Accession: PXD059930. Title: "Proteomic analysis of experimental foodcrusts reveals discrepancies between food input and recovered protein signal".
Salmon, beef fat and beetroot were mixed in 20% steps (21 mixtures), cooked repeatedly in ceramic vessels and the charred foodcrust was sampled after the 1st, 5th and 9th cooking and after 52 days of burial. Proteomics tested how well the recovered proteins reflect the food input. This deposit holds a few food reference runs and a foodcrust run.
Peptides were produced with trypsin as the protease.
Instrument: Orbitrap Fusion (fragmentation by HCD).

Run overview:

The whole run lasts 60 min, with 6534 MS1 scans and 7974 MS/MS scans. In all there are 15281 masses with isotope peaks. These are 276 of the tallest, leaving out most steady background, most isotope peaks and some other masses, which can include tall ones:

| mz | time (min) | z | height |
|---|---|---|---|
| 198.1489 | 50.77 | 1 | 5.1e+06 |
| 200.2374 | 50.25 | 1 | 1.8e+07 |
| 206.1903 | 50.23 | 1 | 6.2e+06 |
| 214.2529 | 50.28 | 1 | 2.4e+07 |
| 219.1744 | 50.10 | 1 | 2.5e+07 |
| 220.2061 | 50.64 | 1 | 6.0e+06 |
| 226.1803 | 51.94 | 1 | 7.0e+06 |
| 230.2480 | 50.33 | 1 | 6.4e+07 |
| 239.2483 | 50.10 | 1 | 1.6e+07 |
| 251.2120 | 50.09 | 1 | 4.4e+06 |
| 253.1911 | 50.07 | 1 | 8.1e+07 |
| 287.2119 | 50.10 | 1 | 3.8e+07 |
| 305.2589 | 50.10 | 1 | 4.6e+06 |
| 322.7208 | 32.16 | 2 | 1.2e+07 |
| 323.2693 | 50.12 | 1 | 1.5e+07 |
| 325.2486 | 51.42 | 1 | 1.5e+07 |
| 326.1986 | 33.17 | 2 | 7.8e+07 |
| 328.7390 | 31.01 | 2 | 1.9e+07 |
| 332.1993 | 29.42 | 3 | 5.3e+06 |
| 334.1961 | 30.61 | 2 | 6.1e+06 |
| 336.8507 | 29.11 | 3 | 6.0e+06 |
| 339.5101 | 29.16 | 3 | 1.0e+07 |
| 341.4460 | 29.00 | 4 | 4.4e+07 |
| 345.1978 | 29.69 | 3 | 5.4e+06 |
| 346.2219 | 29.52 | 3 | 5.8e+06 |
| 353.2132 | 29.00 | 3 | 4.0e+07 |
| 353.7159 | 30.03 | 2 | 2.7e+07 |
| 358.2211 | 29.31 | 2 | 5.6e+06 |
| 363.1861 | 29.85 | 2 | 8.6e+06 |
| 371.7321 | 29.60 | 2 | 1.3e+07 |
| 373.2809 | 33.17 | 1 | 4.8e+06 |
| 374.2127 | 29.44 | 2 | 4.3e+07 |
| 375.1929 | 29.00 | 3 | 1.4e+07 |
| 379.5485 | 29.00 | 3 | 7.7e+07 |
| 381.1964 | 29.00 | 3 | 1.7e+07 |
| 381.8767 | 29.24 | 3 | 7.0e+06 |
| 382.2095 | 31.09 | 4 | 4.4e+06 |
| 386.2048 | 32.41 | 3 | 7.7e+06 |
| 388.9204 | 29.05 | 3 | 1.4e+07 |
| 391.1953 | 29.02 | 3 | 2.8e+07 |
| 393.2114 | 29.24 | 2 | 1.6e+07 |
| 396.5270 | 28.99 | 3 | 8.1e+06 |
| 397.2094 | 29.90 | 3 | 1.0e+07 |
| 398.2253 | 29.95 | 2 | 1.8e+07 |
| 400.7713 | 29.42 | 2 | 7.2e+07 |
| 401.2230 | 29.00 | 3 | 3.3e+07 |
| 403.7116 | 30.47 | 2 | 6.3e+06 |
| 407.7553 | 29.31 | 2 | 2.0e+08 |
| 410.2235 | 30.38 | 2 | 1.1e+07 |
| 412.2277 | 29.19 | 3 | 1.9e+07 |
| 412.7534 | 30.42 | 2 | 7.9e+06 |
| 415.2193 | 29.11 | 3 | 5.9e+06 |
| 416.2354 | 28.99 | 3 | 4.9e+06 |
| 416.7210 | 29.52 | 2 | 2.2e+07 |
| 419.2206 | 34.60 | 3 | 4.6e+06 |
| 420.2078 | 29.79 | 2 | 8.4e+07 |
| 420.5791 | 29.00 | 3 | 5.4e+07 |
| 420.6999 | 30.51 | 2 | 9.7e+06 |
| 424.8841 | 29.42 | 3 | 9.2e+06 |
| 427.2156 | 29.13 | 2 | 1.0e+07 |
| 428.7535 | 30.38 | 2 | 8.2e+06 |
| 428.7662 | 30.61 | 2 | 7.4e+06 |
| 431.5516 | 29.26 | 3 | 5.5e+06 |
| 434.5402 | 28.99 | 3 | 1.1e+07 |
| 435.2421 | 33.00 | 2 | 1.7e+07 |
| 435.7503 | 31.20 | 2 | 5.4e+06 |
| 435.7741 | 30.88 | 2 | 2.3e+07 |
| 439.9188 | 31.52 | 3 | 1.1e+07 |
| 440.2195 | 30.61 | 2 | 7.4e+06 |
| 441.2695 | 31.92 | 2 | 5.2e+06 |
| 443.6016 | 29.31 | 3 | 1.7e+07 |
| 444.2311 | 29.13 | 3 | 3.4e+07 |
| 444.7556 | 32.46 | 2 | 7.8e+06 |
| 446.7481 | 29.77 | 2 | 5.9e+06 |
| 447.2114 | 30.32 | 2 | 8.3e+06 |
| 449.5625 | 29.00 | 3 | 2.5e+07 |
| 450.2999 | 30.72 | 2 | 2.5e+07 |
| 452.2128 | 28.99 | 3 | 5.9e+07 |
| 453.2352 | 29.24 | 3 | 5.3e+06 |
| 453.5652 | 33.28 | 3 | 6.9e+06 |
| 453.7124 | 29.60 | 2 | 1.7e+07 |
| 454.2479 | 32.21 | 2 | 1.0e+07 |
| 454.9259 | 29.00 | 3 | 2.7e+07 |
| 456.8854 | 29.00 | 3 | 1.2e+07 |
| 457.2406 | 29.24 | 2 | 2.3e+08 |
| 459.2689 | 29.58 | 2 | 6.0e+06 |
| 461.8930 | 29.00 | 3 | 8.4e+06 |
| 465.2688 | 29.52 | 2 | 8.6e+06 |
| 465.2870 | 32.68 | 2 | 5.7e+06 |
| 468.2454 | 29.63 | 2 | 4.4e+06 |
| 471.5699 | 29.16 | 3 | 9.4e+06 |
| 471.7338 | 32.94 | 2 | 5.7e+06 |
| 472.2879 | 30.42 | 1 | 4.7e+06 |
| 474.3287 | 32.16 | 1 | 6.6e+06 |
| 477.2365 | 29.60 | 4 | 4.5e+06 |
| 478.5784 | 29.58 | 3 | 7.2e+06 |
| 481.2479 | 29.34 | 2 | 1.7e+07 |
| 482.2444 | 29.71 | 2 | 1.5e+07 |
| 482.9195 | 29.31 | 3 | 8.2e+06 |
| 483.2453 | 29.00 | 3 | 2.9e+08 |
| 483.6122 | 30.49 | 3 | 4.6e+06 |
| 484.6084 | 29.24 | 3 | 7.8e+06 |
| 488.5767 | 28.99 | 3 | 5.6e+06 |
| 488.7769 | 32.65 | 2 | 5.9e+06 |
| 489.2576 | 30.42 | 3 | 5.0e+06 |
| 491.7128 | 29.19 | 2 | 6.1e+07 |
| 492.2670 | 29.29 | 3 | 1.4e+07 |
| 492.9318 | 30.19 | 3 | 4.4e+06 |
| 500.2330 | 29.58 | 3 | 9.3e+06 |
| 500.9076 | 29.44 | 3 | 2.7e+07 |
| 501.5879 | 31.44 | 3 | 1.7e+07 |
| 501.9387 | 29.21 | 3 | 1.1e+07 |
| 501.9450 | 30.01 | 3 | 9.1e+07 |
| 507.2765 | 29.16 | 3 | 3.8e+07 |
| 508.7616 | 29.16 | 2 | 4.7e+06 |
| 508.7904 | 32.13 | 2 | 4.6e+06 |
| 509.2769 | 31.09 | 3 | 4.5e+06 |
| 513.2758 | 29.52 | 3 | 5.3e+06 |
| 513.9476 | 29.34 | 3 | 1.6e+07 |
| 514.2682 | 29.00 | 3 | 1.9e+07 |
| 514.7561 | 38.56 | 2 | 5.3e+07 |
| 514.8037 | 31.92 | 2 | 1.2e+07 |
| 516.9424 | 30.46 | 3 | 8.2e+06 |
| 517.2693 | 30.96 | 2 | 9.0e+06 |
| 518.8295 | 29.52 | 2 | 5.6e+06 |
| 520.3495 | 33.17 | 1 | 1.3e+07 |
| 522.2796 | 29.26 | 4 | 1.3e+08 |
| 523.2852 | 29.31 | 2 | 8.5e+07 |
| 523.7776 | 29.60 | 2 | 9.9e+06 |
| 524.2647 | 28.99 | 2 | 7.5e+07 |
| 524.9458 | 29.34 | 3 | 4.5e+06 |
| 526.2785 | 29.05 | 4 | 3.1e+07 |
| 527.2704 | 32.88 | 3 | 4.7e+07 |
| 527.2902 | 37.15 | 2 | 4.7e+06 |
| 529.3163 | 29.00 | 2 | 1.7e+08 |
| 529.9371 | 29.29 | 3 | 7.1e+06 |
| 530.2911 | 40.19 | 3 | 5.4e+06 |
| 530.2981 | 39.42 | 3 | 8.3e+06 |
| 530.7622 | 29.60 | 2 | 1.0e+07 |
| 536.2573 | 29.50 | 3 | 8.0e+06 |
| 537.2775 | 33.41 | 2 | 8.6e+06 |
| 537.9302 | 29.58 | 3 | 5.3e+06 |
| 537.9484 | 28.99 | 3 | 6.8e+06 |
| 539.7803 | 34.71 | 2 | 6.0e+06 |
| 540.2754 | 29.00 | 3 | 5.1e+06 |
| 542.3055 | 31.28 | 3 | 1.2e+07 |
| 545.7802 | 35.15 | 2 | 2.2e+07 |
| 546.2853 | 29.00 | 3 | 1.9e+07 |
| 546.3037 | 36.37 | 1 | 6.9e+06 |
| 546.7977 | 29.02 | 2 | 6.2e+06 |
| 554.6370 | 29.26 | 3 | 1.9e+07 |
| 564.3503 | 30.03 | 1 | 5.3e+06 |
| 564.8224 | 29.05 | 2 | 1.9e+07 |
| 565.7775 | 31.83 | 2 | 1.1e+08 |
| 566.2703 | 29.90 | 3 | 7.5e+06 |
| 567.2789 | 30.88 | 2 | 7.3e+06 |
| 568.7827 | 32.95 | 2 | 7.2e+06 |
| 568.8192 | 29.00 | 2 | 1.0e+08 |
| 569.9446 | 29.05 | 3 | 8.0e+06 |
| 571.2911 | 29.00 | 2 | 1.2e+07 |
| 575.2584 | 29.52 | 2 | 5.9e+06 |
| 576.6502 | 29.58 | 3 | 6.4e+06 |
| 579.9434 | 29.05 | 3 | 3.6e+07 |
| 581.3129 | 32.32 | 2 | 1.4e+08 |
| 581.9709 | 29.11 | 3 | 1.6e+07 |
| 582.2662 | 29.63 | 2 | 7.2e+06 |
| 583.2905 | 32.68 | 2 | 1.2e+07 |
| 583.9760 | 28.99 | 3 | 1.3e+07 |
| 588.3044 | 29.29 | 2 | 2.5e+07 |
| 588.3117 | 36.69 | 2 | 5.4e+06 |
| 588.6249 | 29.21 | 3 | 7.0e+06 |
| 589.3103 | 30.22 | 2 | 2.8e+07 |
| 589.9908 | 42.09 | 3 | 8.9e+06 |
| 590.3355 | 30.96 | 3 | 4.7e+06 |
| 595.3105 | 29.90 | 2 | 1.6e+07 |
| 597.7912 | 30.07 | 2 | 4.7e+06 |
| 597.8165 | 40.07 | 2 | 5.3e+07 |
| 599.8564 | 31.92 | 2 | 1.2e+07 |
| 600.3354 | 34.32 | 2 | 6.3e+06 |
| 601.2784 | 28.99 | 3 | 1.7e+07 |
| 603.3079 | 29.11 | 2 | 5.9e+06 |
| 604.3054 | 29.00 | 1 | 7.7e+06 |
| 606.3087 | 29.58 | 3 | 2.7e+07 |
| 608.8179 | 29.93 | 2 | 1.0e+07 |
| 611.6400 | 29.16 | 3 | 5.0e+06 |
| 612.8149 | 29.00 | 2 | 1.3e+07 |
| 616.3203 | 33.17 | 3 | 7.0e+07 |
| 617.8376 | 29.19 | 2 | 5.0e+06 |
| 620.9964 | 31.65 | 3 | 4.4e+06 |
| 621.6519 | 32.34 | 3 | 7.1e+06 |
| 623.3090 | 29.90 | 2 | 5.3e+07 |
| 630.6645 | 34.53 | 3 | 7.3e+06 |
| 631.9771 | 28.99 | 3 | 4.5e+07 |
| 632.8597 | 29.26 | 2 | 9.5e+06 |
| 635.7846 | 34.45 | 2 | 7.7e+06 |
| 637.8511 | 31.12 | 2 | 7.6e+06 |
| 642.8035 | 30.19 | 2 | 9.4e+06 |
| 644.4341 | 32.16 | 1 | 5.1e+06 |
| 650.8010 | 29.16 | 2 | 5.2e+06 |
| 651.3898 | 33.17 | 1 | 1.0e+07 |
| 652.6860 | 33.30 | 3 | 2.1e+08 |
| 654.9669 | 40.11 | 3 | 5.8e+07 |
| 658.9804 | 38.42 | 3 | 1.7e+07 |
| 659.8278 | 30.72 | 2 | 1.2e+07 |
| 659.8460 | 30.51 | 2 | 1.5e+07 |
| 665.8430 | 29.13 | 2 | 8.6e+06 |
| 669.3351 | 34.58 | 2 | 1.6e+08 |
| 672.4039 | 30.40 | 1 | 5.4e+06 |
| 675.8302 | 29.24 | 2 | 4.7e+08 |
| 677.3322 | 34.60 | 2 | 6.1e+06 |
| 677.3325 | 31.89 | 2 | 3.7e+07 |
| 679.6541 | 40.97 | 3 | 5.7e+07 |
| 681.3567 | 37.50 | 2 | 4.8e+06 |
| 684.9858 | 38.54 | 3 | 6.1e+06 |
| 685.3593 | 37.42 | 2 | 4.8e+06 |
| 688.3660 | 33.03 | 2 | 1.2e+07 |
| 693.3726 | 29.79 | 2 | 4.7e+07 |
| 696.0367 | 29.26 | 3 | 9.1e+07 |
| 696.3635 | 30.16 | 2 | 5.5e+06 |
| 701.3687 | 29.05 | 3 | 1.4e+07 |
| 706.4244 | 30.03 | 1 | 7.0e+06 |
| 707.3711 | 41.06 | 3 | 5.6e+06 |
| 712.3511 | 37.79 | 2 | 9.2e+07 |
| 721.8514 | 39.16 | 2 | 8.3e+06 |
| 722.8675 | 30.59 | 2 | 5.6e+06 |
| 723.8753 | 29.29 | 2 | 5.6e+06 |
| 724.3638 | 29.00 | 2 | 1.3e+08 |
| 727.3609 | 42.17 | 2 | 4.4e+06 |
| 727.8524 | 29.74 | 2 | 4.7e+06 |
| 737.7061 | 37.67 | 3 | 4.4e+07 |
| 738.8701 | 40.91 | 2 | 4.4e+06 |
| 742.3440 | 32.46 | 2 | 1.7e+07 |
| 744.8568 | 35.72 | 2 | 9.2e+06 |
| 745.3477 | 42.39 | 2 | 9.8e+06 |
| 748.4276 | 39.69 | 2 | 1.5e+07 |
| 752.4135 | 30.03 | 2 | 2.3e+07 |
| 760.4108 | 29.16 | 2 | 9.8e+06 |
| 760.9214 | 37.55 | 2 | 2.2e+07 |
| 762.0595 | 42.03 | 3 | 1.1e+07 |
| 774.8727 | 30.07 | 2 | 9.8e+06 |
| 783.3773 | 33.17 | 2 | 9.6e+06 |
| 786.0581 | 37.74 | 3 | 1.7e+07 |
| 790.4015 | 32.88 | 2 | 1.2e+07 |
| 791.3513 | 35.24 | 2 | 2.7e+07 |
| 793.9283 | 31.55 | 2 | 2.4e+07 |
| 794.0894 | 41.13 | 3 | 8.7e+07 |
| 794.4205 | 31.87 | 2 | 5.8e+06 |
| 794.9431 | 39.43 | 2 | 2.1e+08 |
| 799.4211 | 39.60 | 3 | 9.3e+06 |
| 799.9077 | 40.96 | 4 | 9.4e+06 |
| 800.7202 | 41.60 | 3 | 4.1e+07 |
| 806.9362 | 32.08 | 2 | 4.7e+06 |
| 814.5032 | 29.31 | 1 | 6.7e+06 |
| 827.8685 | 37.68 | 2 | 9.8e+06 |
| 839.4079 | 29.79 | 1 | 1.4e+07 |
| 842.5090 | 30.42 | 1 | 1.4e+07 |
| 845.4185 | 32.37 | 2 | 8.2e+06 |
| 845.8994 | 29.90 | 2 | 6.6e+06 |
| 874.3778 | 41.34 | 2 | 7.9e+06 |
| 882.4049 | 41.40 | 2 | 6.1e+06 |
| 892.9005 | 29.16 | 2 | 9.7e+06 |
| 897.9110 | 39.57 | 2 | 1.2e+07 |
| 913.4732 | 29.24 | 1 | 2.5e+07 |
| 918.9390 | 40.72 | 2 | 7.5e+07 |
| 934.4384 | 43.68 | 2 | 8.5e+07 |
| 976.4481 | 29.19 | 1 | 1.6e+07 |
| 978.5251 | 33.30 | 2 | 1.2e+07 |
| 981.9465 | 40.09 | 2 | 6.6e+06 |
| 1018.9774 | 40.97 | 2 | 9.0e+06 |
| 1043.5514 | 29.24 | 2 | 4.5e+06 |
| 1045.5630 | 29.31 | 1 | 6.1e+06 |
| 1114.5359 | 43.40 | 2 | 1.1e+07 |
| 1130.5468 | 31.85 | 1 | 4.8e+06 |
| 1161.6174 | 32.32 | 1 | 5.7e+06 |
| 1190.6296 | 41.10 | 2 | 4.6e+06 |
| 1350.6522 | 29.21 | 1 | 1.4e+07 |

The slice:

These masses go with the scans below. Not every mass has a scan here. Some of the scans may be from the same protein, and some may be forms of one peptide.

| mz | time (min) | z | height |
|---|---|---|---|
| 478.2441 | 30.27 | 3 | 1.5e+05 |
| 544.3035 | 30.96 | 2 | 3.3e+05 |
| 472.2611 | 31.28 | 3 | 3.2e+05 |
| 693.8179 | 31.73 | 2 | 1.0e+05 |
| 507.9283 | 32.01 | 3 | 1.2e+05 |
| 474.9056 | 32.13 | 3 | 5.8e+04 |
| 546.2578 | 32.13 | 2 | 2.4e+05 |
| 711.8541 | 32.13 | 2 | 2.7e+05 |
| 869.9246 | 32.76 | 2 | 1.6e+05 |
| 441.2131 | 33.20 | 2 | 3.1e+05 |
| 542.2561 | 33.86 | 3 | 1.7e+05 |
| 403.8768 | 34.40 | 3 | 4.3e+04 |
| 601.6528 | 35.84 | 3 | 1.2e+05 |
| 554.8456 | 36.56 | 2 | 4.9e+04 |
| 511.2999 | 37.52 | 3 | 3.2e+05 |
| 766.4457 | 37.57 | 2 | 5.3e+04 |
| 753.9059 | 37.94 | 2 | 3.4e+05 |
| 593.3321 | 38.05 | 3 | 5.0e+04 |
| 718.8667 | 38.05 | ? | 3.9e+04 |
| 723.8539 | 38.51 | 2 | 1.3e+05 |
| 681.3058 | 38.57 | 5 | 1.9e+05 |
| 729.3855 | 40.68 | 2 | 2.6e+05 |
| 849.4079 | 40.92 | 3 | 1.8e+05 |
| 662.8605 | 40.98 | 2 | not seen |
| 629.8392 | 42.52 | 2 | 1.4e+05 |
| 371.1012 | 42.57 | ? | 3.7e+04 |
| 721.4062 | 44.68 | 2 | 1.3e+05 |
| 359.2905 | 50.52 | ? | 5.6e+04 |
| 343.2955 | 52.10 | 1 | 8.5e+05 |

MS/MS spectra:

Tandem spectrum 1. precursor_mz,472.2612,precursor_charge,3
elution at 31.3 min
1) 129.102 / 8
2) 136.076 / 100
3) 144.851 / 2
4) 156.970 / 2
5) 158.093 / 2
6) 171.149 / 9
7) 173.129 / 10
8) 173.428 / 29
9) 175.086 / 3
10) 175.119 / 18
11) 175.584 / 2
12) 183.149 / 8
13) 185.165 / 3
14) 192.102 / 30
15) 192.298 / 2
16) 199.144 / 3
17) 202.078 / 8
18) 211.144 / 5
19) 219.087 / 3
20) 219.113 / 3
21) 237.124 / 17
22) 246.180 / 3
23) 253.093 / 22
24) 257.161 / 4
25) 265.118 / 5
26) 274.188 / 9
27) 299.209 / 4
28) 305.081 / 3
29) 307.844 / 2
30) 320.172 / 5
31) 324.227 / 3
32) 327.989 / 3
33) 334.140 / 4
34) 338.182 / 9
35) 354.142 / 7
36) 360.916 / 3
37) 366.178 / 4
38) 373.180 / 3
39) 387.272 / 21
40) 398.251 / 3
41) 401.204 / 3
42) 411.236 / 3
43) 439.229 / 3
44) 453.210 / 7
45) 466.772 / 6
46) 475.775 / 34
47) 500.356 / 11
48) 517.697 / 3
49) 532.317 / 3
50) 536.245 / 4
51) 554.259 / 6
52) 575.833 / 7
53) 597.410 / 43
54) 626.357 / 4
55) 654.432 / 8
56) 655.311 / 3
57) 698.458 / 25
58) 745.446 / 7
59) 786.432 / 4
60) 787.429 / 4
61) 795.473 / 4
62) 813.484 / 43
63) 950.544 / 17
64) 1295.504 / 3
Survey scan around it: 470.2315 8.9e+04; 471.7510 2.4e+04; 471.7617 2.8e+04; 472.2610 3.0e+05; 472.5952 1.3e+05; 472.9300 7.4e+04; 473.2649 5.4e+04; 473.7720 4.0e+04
Marked peaks: 175.119: y1 +R; 274.188: y2 +V; 387.272: y3 +L; 500.356: y4 +I; 597.410: y5 +P; 299.209: y5++; 698.458: y6 +T; 813.484: y7 +D; 950.544: y8 +H; 475.775: y8++; 532.317: y9++ +I; 575.833: y10++ +S; 626.357: y11++ +T; 265.118: b2 +YT; 158.093: y1-NH3; 257.161: y2-NH3; 795.473: y7-H2O; 466.772: y8-H2O++; 334.140: b3-H2O; 237.124: a2; 183.149: PI-CO internal; 211.144: PI internal; 253.093: HD internal; 320.172: SIH-H2O internal; 324.227: PIL internal; 338.182: SIH internal; 354.142: HDT internal; 366.178: IHD internal; 439.229: TSIH internal; 453.210: SIHD internal; 136.076: immonium Y
Plausible peptides: {"YTSIHDTPILVR": "99%"}

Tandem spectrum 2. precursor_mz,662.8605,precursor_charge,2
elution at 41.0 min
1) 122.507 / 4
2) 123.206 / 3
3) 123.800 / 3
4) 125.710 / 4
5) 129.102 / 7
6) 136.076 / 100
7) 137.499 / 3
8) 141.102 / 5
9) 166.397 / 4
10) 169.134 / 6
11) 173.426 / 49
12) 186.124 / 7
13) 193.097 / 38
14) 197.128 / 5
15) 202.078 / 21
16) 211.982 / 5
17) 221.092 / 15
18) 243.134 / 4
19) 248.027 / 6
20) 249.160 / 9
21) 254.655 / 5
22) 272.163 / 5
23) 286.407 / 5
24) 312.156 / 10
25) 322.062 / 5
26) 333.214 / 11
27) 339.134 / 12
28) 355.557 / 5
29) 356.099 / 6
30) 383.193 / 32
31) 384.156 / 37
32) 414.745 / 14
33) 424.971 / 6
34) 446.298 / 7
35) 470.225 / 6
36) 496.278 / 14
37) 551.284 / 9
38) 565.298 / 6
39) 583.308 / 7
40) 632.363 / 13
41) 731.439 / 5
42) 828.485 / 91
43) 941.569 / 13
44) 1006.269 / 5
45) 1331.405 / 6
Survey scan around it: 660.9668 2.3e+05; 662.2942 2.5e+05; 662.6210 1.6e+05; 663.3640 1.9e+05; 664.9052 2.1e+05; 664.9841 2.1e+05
Marked peaks: 333.214: y3 +SVK; 446.298: y4 +I; 632.363: y6 +DA; 828.485: y8 +PV; 414.745: y8++; 941.569: y9 +L; 221.092: b2 +GY; 384.156: b3 +Y; 129.102: y1-H2O; 193.097: a2; 169.134: PV-CO internal; 197.128: PV internal; 272.163: AIS internal; 312.156: PVD internal; 383.193: PVDA internal; 496.278: PVDAI internal; 583.308: PVDAIS internal; 136.076: immonium Y
Plausible peptides: {"GYYLPVDAISVK": "99%"}

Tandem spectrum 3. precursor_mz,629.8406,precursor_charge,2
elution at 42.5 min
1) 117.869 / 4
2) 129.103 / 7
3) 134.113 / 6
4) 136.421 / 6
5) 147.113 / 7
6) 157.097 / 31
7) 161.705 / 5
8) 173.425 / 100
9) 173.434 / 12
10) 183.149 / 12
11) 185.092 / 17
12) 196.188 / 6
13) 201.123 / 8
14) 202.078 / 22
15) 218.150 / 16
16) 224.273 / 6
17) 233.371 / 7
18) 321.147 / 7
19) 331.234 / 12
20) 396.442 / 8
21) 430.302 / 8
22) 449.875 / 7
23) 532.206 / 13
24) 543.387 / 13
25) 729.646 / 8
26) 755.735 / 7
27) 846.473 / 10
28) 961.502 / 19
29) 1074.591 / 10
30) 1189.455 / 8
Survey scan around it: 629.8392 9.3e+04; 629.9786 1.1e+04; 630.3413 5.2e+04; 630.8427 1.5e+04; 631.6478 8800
Marked peaks: 147.113: y1 +K; 218.150: y2 +A; 331.234: y3 +L; 430.302: y4 +V; 543.387: y5 +I; 846.473: y8 +GMD; 961.502: y9 +D; 1074.591: y10 +L; 185.092: b2 +SP; 129.103: y1-H2O; 201.123: y2-NH3; 157.097: a2
Plausible peptides: {"SPLDGMDIVLAK": "99%"}

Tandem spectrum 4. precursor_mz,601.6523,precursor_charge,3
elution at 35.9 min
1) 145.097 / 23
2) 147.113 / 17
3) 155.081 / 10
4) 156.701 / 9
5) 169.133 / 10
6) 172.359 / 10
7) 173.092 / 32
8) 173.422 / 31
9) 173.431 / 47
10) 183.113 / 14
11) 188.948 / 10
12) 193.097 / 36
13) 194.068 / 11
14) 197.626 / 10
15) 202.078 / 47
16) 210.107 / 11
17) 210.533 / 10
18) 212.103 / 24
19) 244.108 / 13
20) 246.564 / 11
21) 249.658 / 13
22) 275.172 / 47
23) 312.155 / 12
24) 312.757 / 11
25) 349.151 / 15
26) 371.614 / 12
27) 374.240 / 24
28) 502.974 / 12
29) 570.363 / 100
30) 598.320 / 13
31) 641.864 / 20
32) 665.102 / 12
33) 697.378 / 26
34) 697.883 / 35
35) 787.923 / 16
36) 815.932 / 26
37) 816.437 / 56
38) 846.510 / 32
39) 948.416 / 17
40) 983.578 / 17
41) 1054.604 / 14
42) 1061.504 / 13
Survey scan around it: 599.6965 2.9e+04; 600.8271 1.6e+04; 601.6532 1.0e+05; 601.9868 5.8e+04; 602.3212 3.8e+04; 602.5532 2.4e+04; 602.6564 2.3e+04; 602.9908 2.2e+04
Marked peaks: 147.113: y1 +K; 275.172: y3 +GA; 374.240: y4 +V; 570.363: y6 +PV; 846.510: y8 +YI; 1054.604: y10 +AH; 641.864: y12++ +LD; 815.932: y15++ +GYQ; 173.092: b2 +AT; 697.378: y13-NH3++; 155.081: b2-H2O; 212.103: b3-H2O; 145.097: a2; 349.151: GYQ internal; 697.883: y13-NH3++ 13C
Plausible peptides: {"ATGYQLDAHYIPVVGAK": "99%"}

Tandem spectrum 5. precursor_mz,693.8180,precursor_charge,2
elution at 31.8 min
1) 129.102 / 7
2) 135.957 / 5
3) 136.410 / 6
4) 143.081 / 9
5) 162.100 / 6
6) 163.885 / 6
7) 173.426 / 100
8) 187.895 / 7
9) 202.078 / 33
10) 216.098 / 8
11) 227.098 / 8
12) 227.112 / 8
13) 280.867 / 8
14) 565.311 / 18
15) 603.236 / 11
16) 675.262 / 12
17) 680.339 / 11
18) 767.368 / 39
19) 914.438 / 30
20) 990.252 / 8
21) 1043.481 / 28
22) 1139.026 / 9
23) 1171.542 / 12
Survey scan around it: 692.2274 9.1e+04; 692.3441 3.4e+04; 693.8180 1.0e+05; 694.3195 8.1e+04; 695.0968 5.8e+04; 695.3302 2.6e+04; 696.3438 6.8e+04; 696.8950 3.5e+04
Marked peaks: 565.311: y4; 680.339: y5 +D; 767.368: y6 +S; 914.438: y7 +F; 1043.481: y8 +E; 1171.542: y9 +Q; 216.098: b2 +NT; 603.236: b5-NH3
Plausible peptides: {"NTQEFSDINYR": "99%"}

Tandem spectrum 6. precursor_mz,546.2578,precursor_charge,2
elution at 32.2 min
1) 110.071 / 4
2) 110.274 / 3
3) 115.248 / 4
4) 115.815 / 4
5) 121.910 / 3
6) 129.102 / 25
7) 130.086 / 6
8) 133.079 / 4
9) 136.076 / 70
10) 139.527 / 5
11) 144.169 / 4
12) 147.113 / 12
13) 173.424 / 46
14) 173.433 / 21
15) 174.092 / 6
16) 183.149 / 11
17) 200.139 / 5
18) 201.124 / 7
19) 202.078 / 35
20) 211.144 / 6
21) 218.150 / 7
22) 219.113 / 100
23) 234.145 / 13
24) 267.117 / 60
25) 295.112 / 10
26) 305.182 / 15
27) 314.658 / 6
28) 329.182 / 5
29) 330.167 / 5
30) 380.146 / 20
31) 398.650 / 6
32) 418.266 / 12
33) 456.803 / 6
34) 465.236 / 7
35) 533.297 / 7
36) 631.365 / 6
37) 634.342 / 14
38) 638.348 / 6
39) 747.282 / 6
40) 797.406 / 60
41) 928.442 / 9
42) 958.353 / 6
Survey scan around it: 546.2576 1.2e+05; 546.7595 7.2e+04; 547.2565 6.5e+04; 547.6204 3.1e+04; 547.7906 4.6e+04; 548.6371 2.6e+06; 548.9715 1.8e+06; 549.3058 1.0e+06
Marked peaks: 147.113: y1 +K; 234.145: y2 +S; 305.182: y3 +A; 418.266: y4 +L; 533.297: y5 +D; 634.342: y6 +T; 797.406: y7 +Y; 928.442: y8 +M; 295.112: b2 +YM; 129.102: y1-H2O; 130.086: y1-NH3; 201.124: y4-NH3++; 267.117: a2; 330.167: TDL internal; 380.146: YTD internal; 136.076: immonium Y
Plausible peptides: {"YMYTDLASK": "98%"}

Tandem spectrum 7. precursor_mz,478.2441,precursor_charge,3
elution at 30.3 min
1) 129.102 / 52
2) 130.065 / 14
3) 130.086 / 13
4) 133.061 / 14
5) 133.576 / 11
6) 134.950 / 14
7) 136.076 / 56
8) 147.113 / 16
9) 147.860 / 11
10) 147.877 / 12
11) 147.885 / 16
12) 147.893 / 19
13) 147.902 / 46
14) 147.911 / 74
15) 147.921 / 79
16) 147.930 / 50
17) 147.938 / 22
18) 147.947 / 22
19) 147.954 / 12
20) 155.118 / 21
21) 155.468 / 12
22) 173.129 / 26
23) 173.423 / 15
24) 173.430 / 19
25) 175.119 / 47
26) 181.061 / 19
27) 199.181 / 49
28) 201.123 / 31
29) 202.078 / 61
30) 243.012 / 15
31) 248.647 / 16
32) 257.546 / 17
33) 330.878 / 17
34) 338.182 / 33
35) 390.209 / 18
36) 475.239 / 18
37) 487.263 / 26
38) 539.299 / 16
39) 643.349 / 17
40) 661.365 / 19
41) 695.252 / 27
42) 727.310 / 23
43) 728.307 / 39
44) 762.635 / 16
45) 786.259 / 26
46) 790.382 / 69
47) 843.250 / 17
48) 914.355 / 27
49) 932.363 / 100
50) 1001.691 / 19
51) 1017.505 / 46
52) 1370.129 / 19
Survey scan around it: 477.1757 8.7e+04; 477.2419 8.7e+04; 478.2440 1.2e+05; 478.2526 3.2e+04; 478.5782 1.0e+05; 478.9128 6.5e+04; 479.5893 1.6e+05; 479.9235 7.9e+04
Marked peaks: 175.119: y1 +R; 338.182: y2 +Y; 475.239: y3 +H; 790.382: y6 +SDL; 1017.505: y8 +NL; 201.123: b2 +LS; 643.349: b6; 173.129: a2; 136.076: immonium Y
Plausible peptides: {"LSSQNLSDLHYR": "99%"}

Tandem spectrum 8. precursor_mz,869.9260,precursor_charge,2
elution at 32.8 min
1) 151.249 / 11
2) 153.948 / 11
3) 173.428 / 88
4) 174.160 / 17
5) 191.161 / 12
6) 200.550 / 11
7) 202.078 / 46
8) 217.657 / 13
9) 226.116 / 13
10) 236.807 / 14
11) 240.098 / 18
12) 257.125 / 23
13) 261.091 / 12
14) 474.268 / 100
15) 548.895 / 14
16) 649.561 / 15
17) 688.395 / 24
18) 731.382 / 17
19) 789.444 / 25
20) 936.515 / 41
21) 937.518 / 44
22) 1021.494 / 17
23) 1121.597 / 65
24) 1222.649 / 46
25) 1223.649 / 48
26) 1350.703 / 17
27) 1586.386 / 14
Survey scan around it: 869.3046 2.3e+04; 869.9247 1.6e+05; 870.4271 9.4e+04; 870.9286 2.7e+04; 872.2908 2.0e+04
Marked peaks: 474.268: y4; 688.395: y6 +TL; 789.444: y7 +T; 936.515: y8 +F; 1121.597: y10 +GQ; 1222.649: y11 +T; 1350.703: y12 +Q; 261.091: b2 +ME; 257.125: QQ internal; 937.518: y8 13C; 1223.649: y11 13C
Plausible peptides: {"MEQQTGQFTTLPTTR": "99%"}

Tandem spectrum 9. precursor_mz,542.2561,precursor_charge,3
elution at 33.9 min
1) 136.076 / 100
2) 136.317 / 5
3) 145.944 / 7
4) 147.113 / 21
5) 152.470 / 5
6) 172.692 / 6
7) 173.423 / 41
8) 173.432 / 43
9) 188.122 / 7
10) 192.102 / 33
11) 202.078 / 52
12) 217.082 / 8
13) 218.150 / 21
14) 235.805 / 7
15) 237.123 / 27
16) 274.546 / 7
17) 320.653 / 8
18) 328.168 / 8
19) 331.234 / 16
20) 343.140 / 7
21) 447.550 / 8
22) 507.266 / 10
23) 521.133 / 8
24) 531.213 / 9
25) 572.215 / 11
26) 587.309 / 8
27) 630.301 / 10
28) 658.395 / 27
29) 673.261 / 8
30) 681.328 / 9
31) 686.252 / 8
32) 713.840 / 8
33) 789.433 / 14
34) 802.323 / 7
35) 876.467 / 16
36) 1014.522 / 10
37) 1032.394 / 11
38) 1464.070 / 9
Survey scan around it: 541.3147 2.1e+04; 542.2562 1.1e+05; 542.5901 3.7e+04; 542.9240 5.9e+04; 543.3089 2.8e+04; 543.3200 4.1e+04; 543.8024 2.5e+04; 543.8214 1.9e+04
Marked peaks: 147.113: y1 +K; 218.150: y2 +A; 331.234: y3 +L; 658.395: y6 +PMV; 789.433: y7 +M; 876.467: y8 +S; 507.266: y9++ +H; 630.301: y11++ +DM; 237.123: a2; 217.082: TD internal; 328.168: PMV internal; 136.076: immonium Y
Plausible peptides: {"YTTDMHSMPMVLAK": "99%"}

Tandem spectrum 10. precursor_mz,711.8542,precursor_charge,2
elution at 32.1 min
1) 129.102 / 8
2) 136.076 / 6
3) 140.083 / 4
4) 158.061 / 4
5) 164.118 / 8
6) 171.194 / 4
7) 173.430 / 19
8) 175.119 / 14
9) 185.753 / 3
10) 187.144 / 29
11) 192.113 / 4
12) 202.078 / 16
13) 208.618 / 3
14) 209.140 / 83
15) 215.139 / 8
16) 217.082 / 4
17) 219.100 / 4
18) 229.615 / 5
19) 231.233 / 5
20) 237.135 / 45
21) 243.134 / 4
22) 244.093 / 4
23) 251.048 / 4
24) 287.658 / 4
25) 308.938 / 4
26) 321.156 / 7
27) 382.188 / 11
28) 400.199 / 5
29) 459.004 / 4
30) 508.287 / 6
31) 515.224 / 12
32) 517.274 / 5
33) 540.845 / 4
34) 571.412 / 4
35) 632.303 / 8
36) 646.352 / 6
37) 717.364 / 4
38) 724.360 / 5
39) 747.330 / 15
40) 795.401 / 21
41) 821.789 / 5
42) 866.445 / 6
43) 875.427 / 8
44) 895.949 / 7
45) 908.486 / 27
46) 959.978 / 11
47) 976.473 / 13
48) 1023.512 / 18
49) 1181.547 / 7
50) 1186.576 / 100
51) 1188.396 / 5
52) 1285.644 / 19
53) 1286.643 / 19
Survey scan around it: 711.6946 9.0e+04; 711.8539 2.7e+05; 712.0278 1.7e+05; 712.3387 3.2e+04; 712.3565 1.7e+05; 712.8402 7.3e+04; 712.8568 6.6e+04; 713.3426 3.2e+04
Marked peaks: 175.119: y1 +R; 508.287: y4 +AVY; 724.360: y6 +SE; 795.401: y7 +A; 908.486: y8 +I; 1023.512: y9 +D; 1186.576: y10 +Y; 1285.644: y11 +V; 237.135: b2 +HV; 400.199: b3 +Y; 515.224: b4 +D; 321.156: y2-NH3; 382.188: b3-H2O; 209.140: a2; 217.082: SE internal; 136.076: immonium Y; 1286.643: y11 13C
Plausible peptides: {"HVYDIASEAVYR": "99%"}

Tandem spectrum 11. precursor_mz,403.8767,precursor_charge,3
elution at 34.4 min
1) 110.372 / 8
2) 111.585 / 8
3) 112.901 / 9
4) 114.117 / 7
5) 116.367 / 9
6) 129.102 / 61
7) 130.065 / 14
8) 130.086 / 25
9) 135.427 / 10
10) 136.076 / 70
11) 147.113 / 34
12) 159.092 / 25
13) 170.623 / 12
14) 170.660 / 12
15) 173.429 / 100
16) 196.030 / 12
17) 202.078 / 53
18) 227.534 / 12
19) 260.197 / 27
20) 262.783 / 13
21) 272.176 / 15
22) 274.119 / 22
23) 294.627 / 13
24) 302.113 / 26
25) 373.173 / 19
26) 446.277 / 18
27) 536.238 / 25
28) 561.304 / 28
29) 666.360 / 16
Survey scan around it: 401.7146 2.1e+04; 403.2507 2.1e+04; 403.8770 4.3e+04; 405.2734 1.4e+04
Marked peaks: 147.113: y1 +K; 260.197: y2 +L; 446.277: y3 +W; 561.304: y4 +D; 536.238: b4; 129.102: y1-H2O; 130.086: y1-NH3; 373.173: KED internal; 136.076: immonium Y; 159.092: immonium W
Plausible peptides: {"YKEDLDWLK": "99%"}

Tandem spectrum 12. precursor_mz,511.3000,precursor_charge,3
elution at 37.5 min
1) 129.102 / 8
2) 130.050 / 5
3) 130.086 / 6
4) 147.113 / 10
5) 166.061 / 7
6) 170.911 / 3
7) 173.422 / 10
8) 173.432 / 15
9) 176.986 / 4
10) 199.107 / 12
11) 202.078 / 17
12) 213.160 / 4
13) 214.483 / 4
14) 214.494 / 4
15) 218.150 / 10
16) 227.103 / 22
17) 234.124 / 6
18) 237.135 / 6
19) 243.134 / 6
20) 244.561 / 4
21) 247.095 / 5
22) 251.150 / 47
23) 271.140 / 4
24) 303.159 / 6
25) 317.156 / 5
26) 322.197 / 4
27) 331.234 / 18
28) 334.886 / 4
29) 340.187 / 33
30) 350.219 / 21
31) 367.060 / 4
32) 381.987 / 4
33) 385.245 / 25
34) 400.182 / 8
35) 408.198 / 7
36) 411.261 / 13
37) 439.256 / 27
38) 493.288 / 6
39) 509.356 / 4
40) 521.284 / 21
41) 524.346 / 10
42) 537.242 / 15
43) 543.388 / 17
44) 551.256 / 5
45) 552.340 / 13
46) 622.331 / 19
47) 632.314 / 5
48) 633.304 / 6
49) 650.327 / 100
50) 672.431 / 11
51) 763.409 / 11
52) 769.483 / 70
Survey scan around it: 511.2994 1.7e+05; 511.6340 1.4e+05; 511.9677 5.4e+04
Marked peaks: 147.113: y1 +K; 218.150: y2 +A; 331.234: y3 +L; 543.388: y5 +LV; 672.431: y6 +E; 769.483: y7 +P; 385.245: y7++; 251.150: b2 +IH; 350.219: b3 +V; 521.284: b5 +GN; 650.327: b6 +E; 763.409: b7 +L; 129.102: y1-H2O; 130.086: y1-NH3; 632.314: b6-H2O; 633.304: b6-NH3; 317.156: b6-NH3++; 493.288: a5; 622.331: a6; 199.107: PE-CO internal; 213.160: LV internal; 227.103: PE internal; 237.135: HV internal; 243.134: EL internal; 271.140: VGN internal; 340.187: ELP internal; 400.182: VGNE internal; 408.198: HVGN internal; 439.256: PELV internal; 552.340: PELVL internal
Plausible peptides: {"IHVGNELPELVLAK": "99%"}

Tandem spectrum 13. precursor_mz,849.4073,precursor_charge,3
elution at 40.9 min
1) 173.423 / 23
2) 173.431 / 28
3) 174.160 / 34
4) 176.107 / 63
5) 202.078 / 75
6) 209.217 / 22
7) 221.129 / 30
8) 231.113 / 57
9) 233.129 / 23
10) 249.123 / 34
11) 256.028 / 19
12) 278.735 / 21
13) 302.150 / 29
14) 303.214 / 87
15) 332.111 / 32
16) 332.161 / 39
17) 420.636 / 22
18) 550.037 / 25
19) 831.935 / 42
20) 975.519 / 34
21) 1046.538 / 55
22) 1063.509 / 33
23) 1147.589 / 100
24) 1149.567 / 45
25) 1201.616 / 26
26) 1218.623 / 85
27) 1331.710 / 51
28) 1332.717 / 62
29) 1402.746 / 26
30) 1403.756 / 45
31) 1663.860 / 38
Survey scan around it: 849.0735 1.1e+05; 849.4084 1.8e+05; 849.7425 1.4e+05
Marked peaks: 303.214: y2 +KR; 1046.538: y9; 1147.589: y10 +T; 1218.623: y11 +A; 1331.710: y12 +L; 1402.746: y13 +A; 831.935: y15++ +PY; 249.123: b2 +FT; 231.113: b2-H2O; 302.150: b3-H2O; 221.129: a2; 332.111: TDD internal; 332.161: PYA internal; 1332.717: y12 13C; 1403.756: y13 13C
Plausible peptides: {"FTATTDDMPYALATANAQIMDKR via the M+1 peak": "90%"}

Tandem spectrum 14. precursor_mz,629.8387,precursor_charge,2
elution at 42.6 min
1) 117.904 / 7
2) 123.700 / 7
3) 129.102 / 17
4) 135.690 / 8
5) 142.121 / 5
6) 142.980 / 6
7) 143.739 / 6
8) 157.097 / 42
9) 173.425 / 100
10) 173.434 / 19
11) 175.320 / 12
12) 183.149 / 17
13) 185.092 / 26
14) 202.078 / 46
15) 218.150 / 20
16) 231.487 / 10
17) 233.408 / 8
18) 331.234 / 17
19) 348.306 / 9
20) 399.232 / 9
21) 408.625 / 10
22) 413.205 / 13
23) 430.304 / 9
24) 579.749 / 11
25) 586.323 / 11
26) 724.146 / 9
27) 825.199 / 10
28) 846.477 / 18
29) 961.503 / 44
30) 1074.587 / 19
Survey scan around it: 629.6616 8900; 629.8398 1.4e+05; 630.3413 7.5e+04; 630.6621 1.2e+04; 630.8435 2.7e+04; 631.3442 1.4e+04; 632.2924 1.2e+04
The same precursor as scan 3 and at about the same time. The peaks in common include scan 3's b2, y2, y3, y4, y8, y9 and y10.
Marked peaks: 218.150: y2 +AK; 331.234: y3 +L; 430.304: y4 +V; 846.477: y8; 961.503: y9 +D; 1074.587: y10 +L; 586.323: y11++ +P; 185.092: b2 +SP; 413.205: b4 +LD; 129.102: y1-H2O; 157.097: a2
Plausible peptides: {"SPLDGMDIVLAK": "99%"}

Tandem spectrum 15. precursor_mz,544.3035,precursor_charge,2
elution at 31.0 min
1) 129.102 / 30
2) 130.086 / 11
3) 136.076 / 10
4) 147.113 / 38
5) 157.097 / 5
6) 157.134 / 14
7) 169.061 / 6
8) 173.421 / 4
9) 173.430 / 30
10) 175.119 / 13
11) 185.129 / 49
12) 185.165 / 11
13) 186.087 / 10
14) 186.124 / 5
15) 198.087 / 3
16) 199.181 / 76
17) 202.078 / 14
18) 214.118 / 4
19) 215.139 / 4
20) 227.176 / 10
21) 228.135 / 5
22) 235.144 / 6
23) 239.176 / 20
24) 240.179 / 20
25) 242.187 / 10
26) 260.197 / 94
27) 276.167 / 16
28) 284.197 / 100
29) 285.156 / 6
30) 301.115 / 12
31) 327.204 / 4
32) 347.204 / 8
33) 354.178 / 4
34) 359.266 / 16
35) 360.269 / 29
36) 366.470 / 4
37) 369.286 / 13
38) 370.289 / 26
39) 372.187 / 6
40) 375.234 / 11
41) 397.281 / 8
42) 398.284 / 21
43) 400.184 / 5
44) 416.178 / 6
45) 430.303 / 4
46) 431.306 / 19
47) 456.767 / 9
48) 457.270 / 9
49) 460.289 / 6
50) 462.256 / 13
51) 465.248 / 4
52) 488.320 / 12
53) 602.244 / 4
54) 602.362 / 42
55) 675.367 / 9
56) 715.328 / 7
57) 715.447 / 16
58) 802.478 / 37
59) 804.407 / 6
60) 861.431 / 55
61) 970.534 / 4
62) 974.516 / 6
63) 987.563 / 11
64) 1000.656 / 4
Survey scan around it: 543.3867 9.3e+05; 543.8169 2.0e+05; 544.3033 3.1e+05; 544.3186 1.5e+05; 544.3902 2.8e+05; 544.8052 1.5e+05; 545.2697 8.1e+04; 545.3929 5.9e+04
Marked peaks: 147.113: y1 +K; 260.197: y2 +I; 462.256: y4 +SD; 675.367: y6 +NV; 804.407: y7 +E; 861.431: y8 +G; 974.516: y9 +I; 227.176: b2 +II; 284.197: b3 +G; 129.102: y1-H2O; 130.086: y1-NH3; 242.187: y2-H2O; 199.181: a2; 301.115: GEN internal; 400.184: GENV internal; 416.178: NVSD internal
Plausible peptides: {"IIGENVSDIK": "99%"}

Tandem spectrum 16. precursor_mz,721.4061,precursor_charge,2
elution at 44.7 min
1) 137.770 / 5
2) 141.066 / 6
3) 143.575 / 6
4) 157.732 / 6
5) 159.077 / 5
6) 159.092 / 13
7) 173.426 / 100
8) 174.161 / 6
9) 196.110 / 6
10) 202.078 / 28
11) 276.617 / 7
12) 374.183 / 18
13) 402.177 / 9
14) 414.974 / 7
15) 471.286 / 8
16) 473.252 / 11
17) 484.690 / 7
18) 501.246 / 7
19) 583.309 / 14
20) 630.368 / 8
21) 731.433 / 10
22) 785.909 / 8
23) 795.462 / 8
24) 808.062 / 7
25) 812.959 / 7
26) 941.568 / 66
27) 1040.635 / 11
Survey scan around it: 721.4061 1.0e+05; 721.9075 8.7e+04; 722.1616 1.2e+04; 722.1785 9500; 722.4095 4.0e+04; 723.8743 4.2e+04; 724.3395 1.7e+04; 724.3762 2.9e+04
Marked peaks: 731.433: y7; 941.568: y9 +PI; 471.286: y9++; 1040.635: y10 +V; 159.077: b2 +GT; 402.177: b4 +GW; 501.246: b5 +V; 141.066: b2-H2O; 374.183: a4; 473.252: a5; 583.309: PIGSLD internal; 159.092: immonium W
Plausible peptides: {"GTGWVPIGSLDVLK": "90%"}

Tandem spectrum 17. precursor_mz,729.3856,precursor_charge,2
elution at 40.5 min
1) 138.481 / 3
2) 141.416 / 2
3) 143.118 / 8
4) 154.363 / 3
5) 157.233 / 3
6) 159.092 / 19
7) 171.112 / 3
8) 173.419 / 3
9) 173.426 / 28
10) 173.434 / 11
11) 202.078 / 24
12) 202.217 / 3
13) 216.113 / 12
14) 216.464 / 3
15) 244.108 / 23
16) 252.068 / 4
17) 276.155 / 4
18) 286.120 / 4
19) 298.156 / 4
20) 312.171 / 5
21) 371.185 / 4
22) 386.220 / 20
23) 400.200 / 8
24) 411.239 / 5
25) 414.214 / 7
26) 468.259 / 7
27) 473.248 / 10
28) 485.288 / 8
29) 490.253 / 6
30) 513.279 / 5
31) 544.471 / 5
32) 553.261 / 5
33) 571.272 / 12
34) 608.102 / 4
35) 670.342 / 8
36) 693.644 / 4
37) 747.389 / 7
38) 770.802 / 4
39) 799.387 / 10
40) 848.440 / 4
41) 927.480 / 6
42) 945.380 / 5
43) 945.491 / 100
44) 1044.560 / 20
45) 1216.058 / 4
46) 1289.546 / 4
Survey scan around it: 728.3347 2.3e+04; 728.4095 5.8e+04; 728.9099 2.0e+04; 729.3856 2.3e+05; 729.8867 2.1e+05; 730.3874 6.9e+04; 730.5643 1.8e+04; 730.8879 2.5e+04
Marked peaks: 276.155: y2 +EK; 490.253: y4 +DV; 747.389: y7 +GSL; 848.440: y8 +T; 945.491: y9 +P; 473.248: y9++; 1044.560: y10 +V; 171.112: b2 +GI; 414.214: b4 +GW; 513.279: b5 +V; 927.480: y9-H2O; 143.118: a2; 386.220: a4; 485.288: a5; 216.113: GW-CO internal; 244.108: GW internal; 571.272: PTGSLD internal; 159.092: immonium W
Plausible peptides: {"GIGWVPTGSLDVEK": "99%"}

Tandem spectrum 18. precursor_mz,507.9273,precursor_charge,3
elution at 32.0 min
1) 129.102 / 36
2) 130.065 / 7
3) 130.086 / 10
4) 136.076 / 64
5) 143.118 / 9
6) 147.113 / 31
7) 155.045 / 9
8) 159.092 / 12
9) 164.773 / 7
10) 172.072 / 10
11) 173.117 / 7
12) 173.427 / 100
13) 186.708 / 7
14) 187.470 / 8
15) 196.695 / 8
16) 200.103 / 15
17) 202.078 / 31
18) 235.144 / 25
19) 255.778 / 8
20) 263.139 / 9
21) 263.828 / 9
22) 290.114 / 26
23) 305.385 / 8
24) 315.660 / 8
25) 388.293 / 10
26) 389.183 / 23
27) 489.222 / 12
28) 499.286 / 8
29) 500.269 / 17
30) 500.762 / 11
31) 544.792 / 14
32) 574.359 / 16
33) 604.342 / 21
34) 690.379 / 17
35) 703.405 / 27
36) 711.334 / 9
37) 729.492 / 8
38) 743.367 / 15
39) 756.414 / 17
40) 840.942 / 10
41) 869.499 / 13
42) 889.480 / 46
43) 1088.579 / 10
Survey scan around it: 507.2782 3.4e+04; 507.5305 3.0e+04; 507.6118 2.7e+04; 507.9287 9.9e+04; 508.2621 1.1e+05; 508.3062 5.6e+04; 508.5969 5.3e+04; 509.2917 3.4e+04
Marked peaks: 147.113: y1 +K; 388.293: y3 +KI; 574.359: y5 +AD; 703.405: y6 +E; 889.480: y7 +W; 1088.579: y9 +AQ; 544.792: y9++; 172.072: b2 +GN; 129.102: y1-H2O; 130.086: y1-NH3; 500.269: y8-H2O++; 500.762: y8-NH3++; 155.045: b2-NH3; 136.076: immonium Y; 159.092: immonium W
Plausible peptides: {"GNYVAQWEADKIK": "98%"}

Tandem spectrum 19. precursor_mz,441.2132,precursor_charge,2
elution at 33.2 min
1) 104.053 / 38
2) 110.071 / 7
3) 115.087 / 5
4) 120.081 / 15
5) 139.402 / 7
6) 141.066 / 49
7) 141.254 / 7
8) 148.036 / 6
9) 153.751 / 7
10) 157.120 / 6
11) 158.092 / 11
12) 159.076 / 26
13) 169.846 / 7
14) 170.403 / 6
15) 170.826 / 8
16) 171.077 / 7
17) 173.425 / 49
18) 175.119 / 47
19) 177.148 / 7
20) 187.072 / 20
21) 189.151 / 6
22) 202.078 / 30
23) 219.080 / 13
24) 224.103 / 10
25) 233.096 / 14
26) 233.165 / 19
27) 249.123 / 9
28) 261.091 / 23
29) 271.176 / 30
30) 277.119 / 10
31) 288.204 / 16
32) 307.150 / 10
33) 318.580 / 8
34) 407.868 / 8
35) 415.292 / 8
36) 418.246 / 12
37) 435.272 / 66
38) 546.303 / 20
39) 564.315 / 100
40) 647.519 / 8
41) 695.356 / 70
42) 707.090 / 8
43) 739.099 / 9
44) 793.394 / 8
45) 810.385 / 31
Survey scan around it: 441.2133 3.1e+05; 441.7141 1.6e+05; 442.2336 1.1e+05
Marked peaks: 175.119: y1 +R; 288.204: y2 +I; 435.272: y3 +F; 564.315: y4 +E; 695.356: y5 +M; 810.385: y6 +D; 187.072: b2 +AD; 158.092: y1-NH3; 271.176: y2-NH3; 418.246: y3-NH3; 546.303: y4-H2O; 159.076: a2; 233.096: ME-CO internal; 249.123: EF-CO internal; 261.091: ME internal; 277.119: EF internal; 104.053: immonium M; 120.081: immonium F
Plausible peptides: {"ADMEFIR": "99%"}

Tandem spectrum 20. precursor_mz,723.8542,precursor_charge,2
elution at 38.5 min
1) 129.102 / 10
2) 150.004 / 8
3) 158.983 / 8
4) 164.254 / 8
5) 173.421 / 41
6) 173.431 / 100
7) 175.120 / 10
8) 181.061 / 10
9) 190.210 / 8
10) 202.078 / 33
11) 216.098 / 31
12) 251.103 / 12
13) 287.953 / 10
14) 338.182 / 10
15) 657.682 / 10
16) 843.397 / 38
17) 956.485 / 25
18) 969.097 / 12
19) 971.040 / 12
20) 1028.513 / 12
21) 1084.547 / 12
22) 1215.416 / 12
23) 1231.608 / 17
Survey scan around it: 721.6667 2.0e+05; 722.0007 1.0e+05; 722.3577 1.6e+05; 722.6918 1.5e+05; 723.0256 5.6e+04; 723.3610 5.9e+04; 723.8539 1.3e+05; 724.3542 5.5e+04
Marked peaks: 175.120: y1 +R; 338.182: y2 +Y; 843.397: y6; 956.485: y7 +I; 1084.547: y8 +Q; 1231.608: y9 +F; 216.098: b2 +SQ
Plausible peptides: {"SQFQIQEFTYR": "99%"}

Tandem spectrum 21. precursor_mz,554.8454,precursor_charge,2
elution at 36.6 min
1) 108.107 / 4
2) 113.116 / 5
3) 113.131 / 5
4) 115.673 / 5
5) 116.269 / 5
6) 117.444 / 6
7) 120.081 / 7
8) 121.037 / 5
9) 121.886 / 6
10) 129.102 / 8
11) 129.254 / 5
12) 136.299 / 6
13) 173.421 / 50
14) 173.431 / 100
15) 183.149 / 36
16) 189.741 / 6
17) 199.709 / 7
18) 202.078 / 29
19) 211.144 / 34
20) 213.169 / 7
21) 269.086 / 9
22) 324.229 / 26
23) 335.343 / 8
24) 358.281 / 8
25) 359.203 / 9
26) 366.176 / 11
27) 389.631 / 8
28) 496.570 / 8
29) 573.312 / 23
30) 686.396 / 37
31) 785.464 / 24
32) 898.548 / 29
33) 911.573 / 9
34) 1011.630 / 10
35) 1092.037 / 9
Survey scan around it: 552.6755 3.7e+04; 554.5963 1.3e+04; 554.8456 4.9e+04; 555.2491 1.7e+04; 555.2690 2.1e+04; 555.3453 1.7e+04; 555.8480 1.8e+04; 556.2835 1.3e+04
Marked peaks: 573.312: y6; 686.396: y7 +L; 785.464: y8 +V; 898.548: y9 +L; 1011.630: y10 +L; 211.144: b2 +PL; 324.229: b3 +L; 183.149: a2
Plausible peptides: {"PLLVLAANAAR": "99%"}

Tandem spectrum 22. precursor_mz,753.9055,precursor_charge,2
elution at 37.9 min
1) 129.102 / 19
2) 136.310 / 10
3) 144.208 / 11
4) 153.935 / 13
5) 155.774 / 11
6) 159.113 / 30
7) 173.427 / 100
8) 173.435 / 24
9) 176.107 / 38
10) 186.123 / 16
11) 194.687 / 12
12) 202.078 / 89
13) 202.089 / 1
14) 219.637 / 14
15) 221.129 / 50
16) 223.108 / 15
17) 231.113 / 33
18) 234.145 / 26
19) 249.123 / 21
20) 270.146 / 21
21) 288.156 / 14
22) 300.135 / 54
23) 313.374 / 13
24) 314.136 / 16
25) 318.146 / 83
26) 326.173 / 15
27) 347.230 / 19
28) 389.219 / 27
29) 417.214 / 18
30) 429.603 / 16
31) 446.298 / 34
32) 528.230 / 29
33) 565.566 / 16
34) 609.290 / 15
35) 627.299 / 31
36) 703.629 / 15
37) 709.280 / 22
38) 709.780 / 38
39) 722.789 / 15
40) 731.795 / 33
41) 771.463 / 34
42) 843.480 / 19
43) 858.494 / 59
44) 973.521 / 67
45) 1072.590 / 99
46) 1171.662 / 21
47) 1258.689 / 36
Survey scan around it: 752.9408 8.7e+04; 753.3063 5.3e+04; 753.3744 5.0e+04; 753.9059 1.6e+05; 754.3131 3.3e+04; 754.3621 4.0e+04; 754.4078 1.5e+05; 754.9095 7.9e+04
Marked peaks: 234.145: y2 +SK; 347.230: y3 +L; 446.298: y4 +V; 771.463: y7 +PEV; 858.494: y8 +S; 973.521: y9 +D; 1072.590: y10 +V; 1171.662: y11 +V; 1258.689: y12 +S; 249.123: b2 +FT; 129.102: y1-H2O; 231.113: b2-H2O; 318.146: b3-H2O; 417.214: b4-H2O; 221.129: a2; 270.146: TSV-H2O internal; 288.156: TSV internal; 314.136: SPE internal; 326.173: PEV internal
Plausible peptides: {"FTSVVDSPEVVLSK": "99%"}

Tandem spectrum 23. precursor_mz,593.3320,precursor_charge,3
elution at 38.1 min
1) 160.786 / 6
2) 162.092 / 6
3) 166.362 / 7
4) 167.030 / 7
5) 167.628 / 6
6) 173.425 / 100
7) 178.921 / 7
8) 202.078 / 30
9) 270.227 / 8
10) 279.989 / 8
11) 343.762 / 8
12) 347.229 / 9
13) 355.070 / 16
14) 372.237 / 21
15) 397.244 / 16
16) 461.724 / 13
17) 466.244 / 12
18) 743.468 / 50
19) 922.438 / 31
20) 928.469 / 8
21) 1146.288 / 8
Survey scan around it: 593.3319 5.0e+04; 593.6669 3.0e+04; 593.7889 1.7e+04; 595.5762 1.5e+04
Marked peaks: 347.229: y3 +LSK; 743.468: y7; 372.237: y7++; 466.244: b4; 922.438: b8; 461.724: b8++; 397.244: PSIV internal
Plausible peptides: {"TNIHLNNDLPSIVLSK": "45%", "TNIHLNNDLPSLVLSK": "45%"}
Leucine and isoleucine cannot be told apart here.

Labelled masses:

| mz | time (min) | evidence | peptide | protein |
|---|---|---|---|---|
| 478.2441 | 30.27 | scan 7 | LSSQNLSDLHYR | Nebulin isoform X1 (A0ABM3DPL0) |
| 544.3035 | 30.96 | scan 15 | IIGENVSDIK | Nebulin isoform X1 (A0ABM3DPL0) |
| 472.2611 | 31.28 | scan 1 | YTSIHDTPILVR | Nebulin isoform X1 (A0ABM3DPL0) |
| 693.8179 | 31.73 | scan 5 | NTQEFSDINYR | Nebulin isoform X1 (A0ABM3DPL0) |
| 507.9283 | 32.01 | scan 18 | GNYVAQWEADKIK | Nebulin isoform X1 (A0ABM3DPL0) |
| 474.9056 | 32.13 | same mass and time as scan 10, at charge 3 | HVYDIASEAVYR | Nebulin isoform X1 (A0ABM3DPL0) |
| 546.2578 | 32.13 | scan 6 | YMYTDLASK | Nebulin isoform X1 (A0ABM3DPL0) |
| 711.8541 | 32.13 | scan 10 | HVYDIASEAVYR | Nebulin isoform X1 (A0ABM3DPL0) |
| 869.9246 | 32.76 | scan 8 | MEQQTGQFTTLPTTR | Nebulin isoform X1 (A0ABM3DPL0) |
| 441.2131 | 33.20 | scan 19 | ADMEFIR | Nebulin isoform X1 (A0ABM3DPL0) |
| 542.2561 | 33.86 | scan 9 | YTTDMHSMPMVLAK | Nebulin isoform X1 (A0ABM3DPL0) |
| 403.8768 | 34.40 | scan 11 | YKEDLDWLK | Nebulin isoform X1 (A0ABM3DPL0) |
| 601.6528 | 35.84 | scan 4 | ATGYQLDAHYIPVVGAK | Nebulin isoform X1 (A0ABM3DPL0) |
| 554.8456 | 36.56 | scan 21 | PLLVLAANAAR | Nebulin isoform X1 (A0ABM3DPL0) |
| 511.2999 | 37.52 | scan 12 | IHVGNELPELVLAK | Nebulin isoform X1 (A0ABM3DPL0) |
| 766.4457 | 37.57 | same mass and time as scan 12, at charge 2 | IHVGNELPELVLAK | Nebulin isoform X1 (A0ABM3DPL0) |
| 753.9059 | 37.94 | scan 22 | FTSVVDSPEVVLSK | Nebulin isoform X1 (A0ABM3DPL0) |
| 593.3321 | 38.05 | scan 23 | TNIHLNNDLPSIVLSK (I or L uncertain) | Nebulin isoform X1 (A0ABM3DPL0) |
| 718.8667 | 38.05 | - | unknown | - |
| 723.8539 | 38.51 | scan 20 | SQFQIQEFTYR | Nebulin isoform X1 (A0ABM3DPL0) |
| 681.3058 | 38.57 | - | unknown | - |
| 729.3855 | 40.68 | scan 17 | GIGWVPTGSLDVEK | Nebulin isoform X1 (A0ABM3DPL0) |
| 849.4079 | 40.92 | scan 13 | FTATTDDMPYALATANAQIMDKR via the M+1 peak | Nebulin isoform X1 (A0ABM3DPL0) |
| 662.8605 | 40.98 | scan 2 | GYYLPVDAISVK | Nebulin isoform X1 (A0ABM3DPL0) |
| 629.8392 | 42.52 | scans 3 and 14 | SPLDGMDIVLAK | Nebulin isoform X1 (A0ABM3DPL0) |
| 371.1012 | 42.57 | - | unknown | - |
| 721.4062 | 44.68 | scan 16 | GTGWVPIGSLDVLK | Nebulin isoform X1 (A0ABM3DPL0) |
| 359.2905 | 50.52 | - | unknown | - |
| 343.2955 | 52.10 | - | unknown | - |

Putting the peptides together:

- Scans 1, 2, 3, 4, 5, 6, 7, 8, 9, 10, 11, 12, 13, 14, 15, 16, 17, 18, 19, 20, 21, 22 and 23: 22 peptides of Nebulin isoform X1 (LOC100194727, A0ABM3DPL0, Salmo salar). These scans cover residues 2865-2876, 2884-2897, 2921-2932, 2954-2967, 2989-3000, 3120-3140, 3162-3175, 3184-3196, 3405-3427, 3521-3531, 3564-3574, 3648-3661, 3681-3696, 4203-4219, 4638-4649, 4927-4935, 4975-4986, 5059-5077, 5388-5402 and 6005-6015 of its 6208 residues.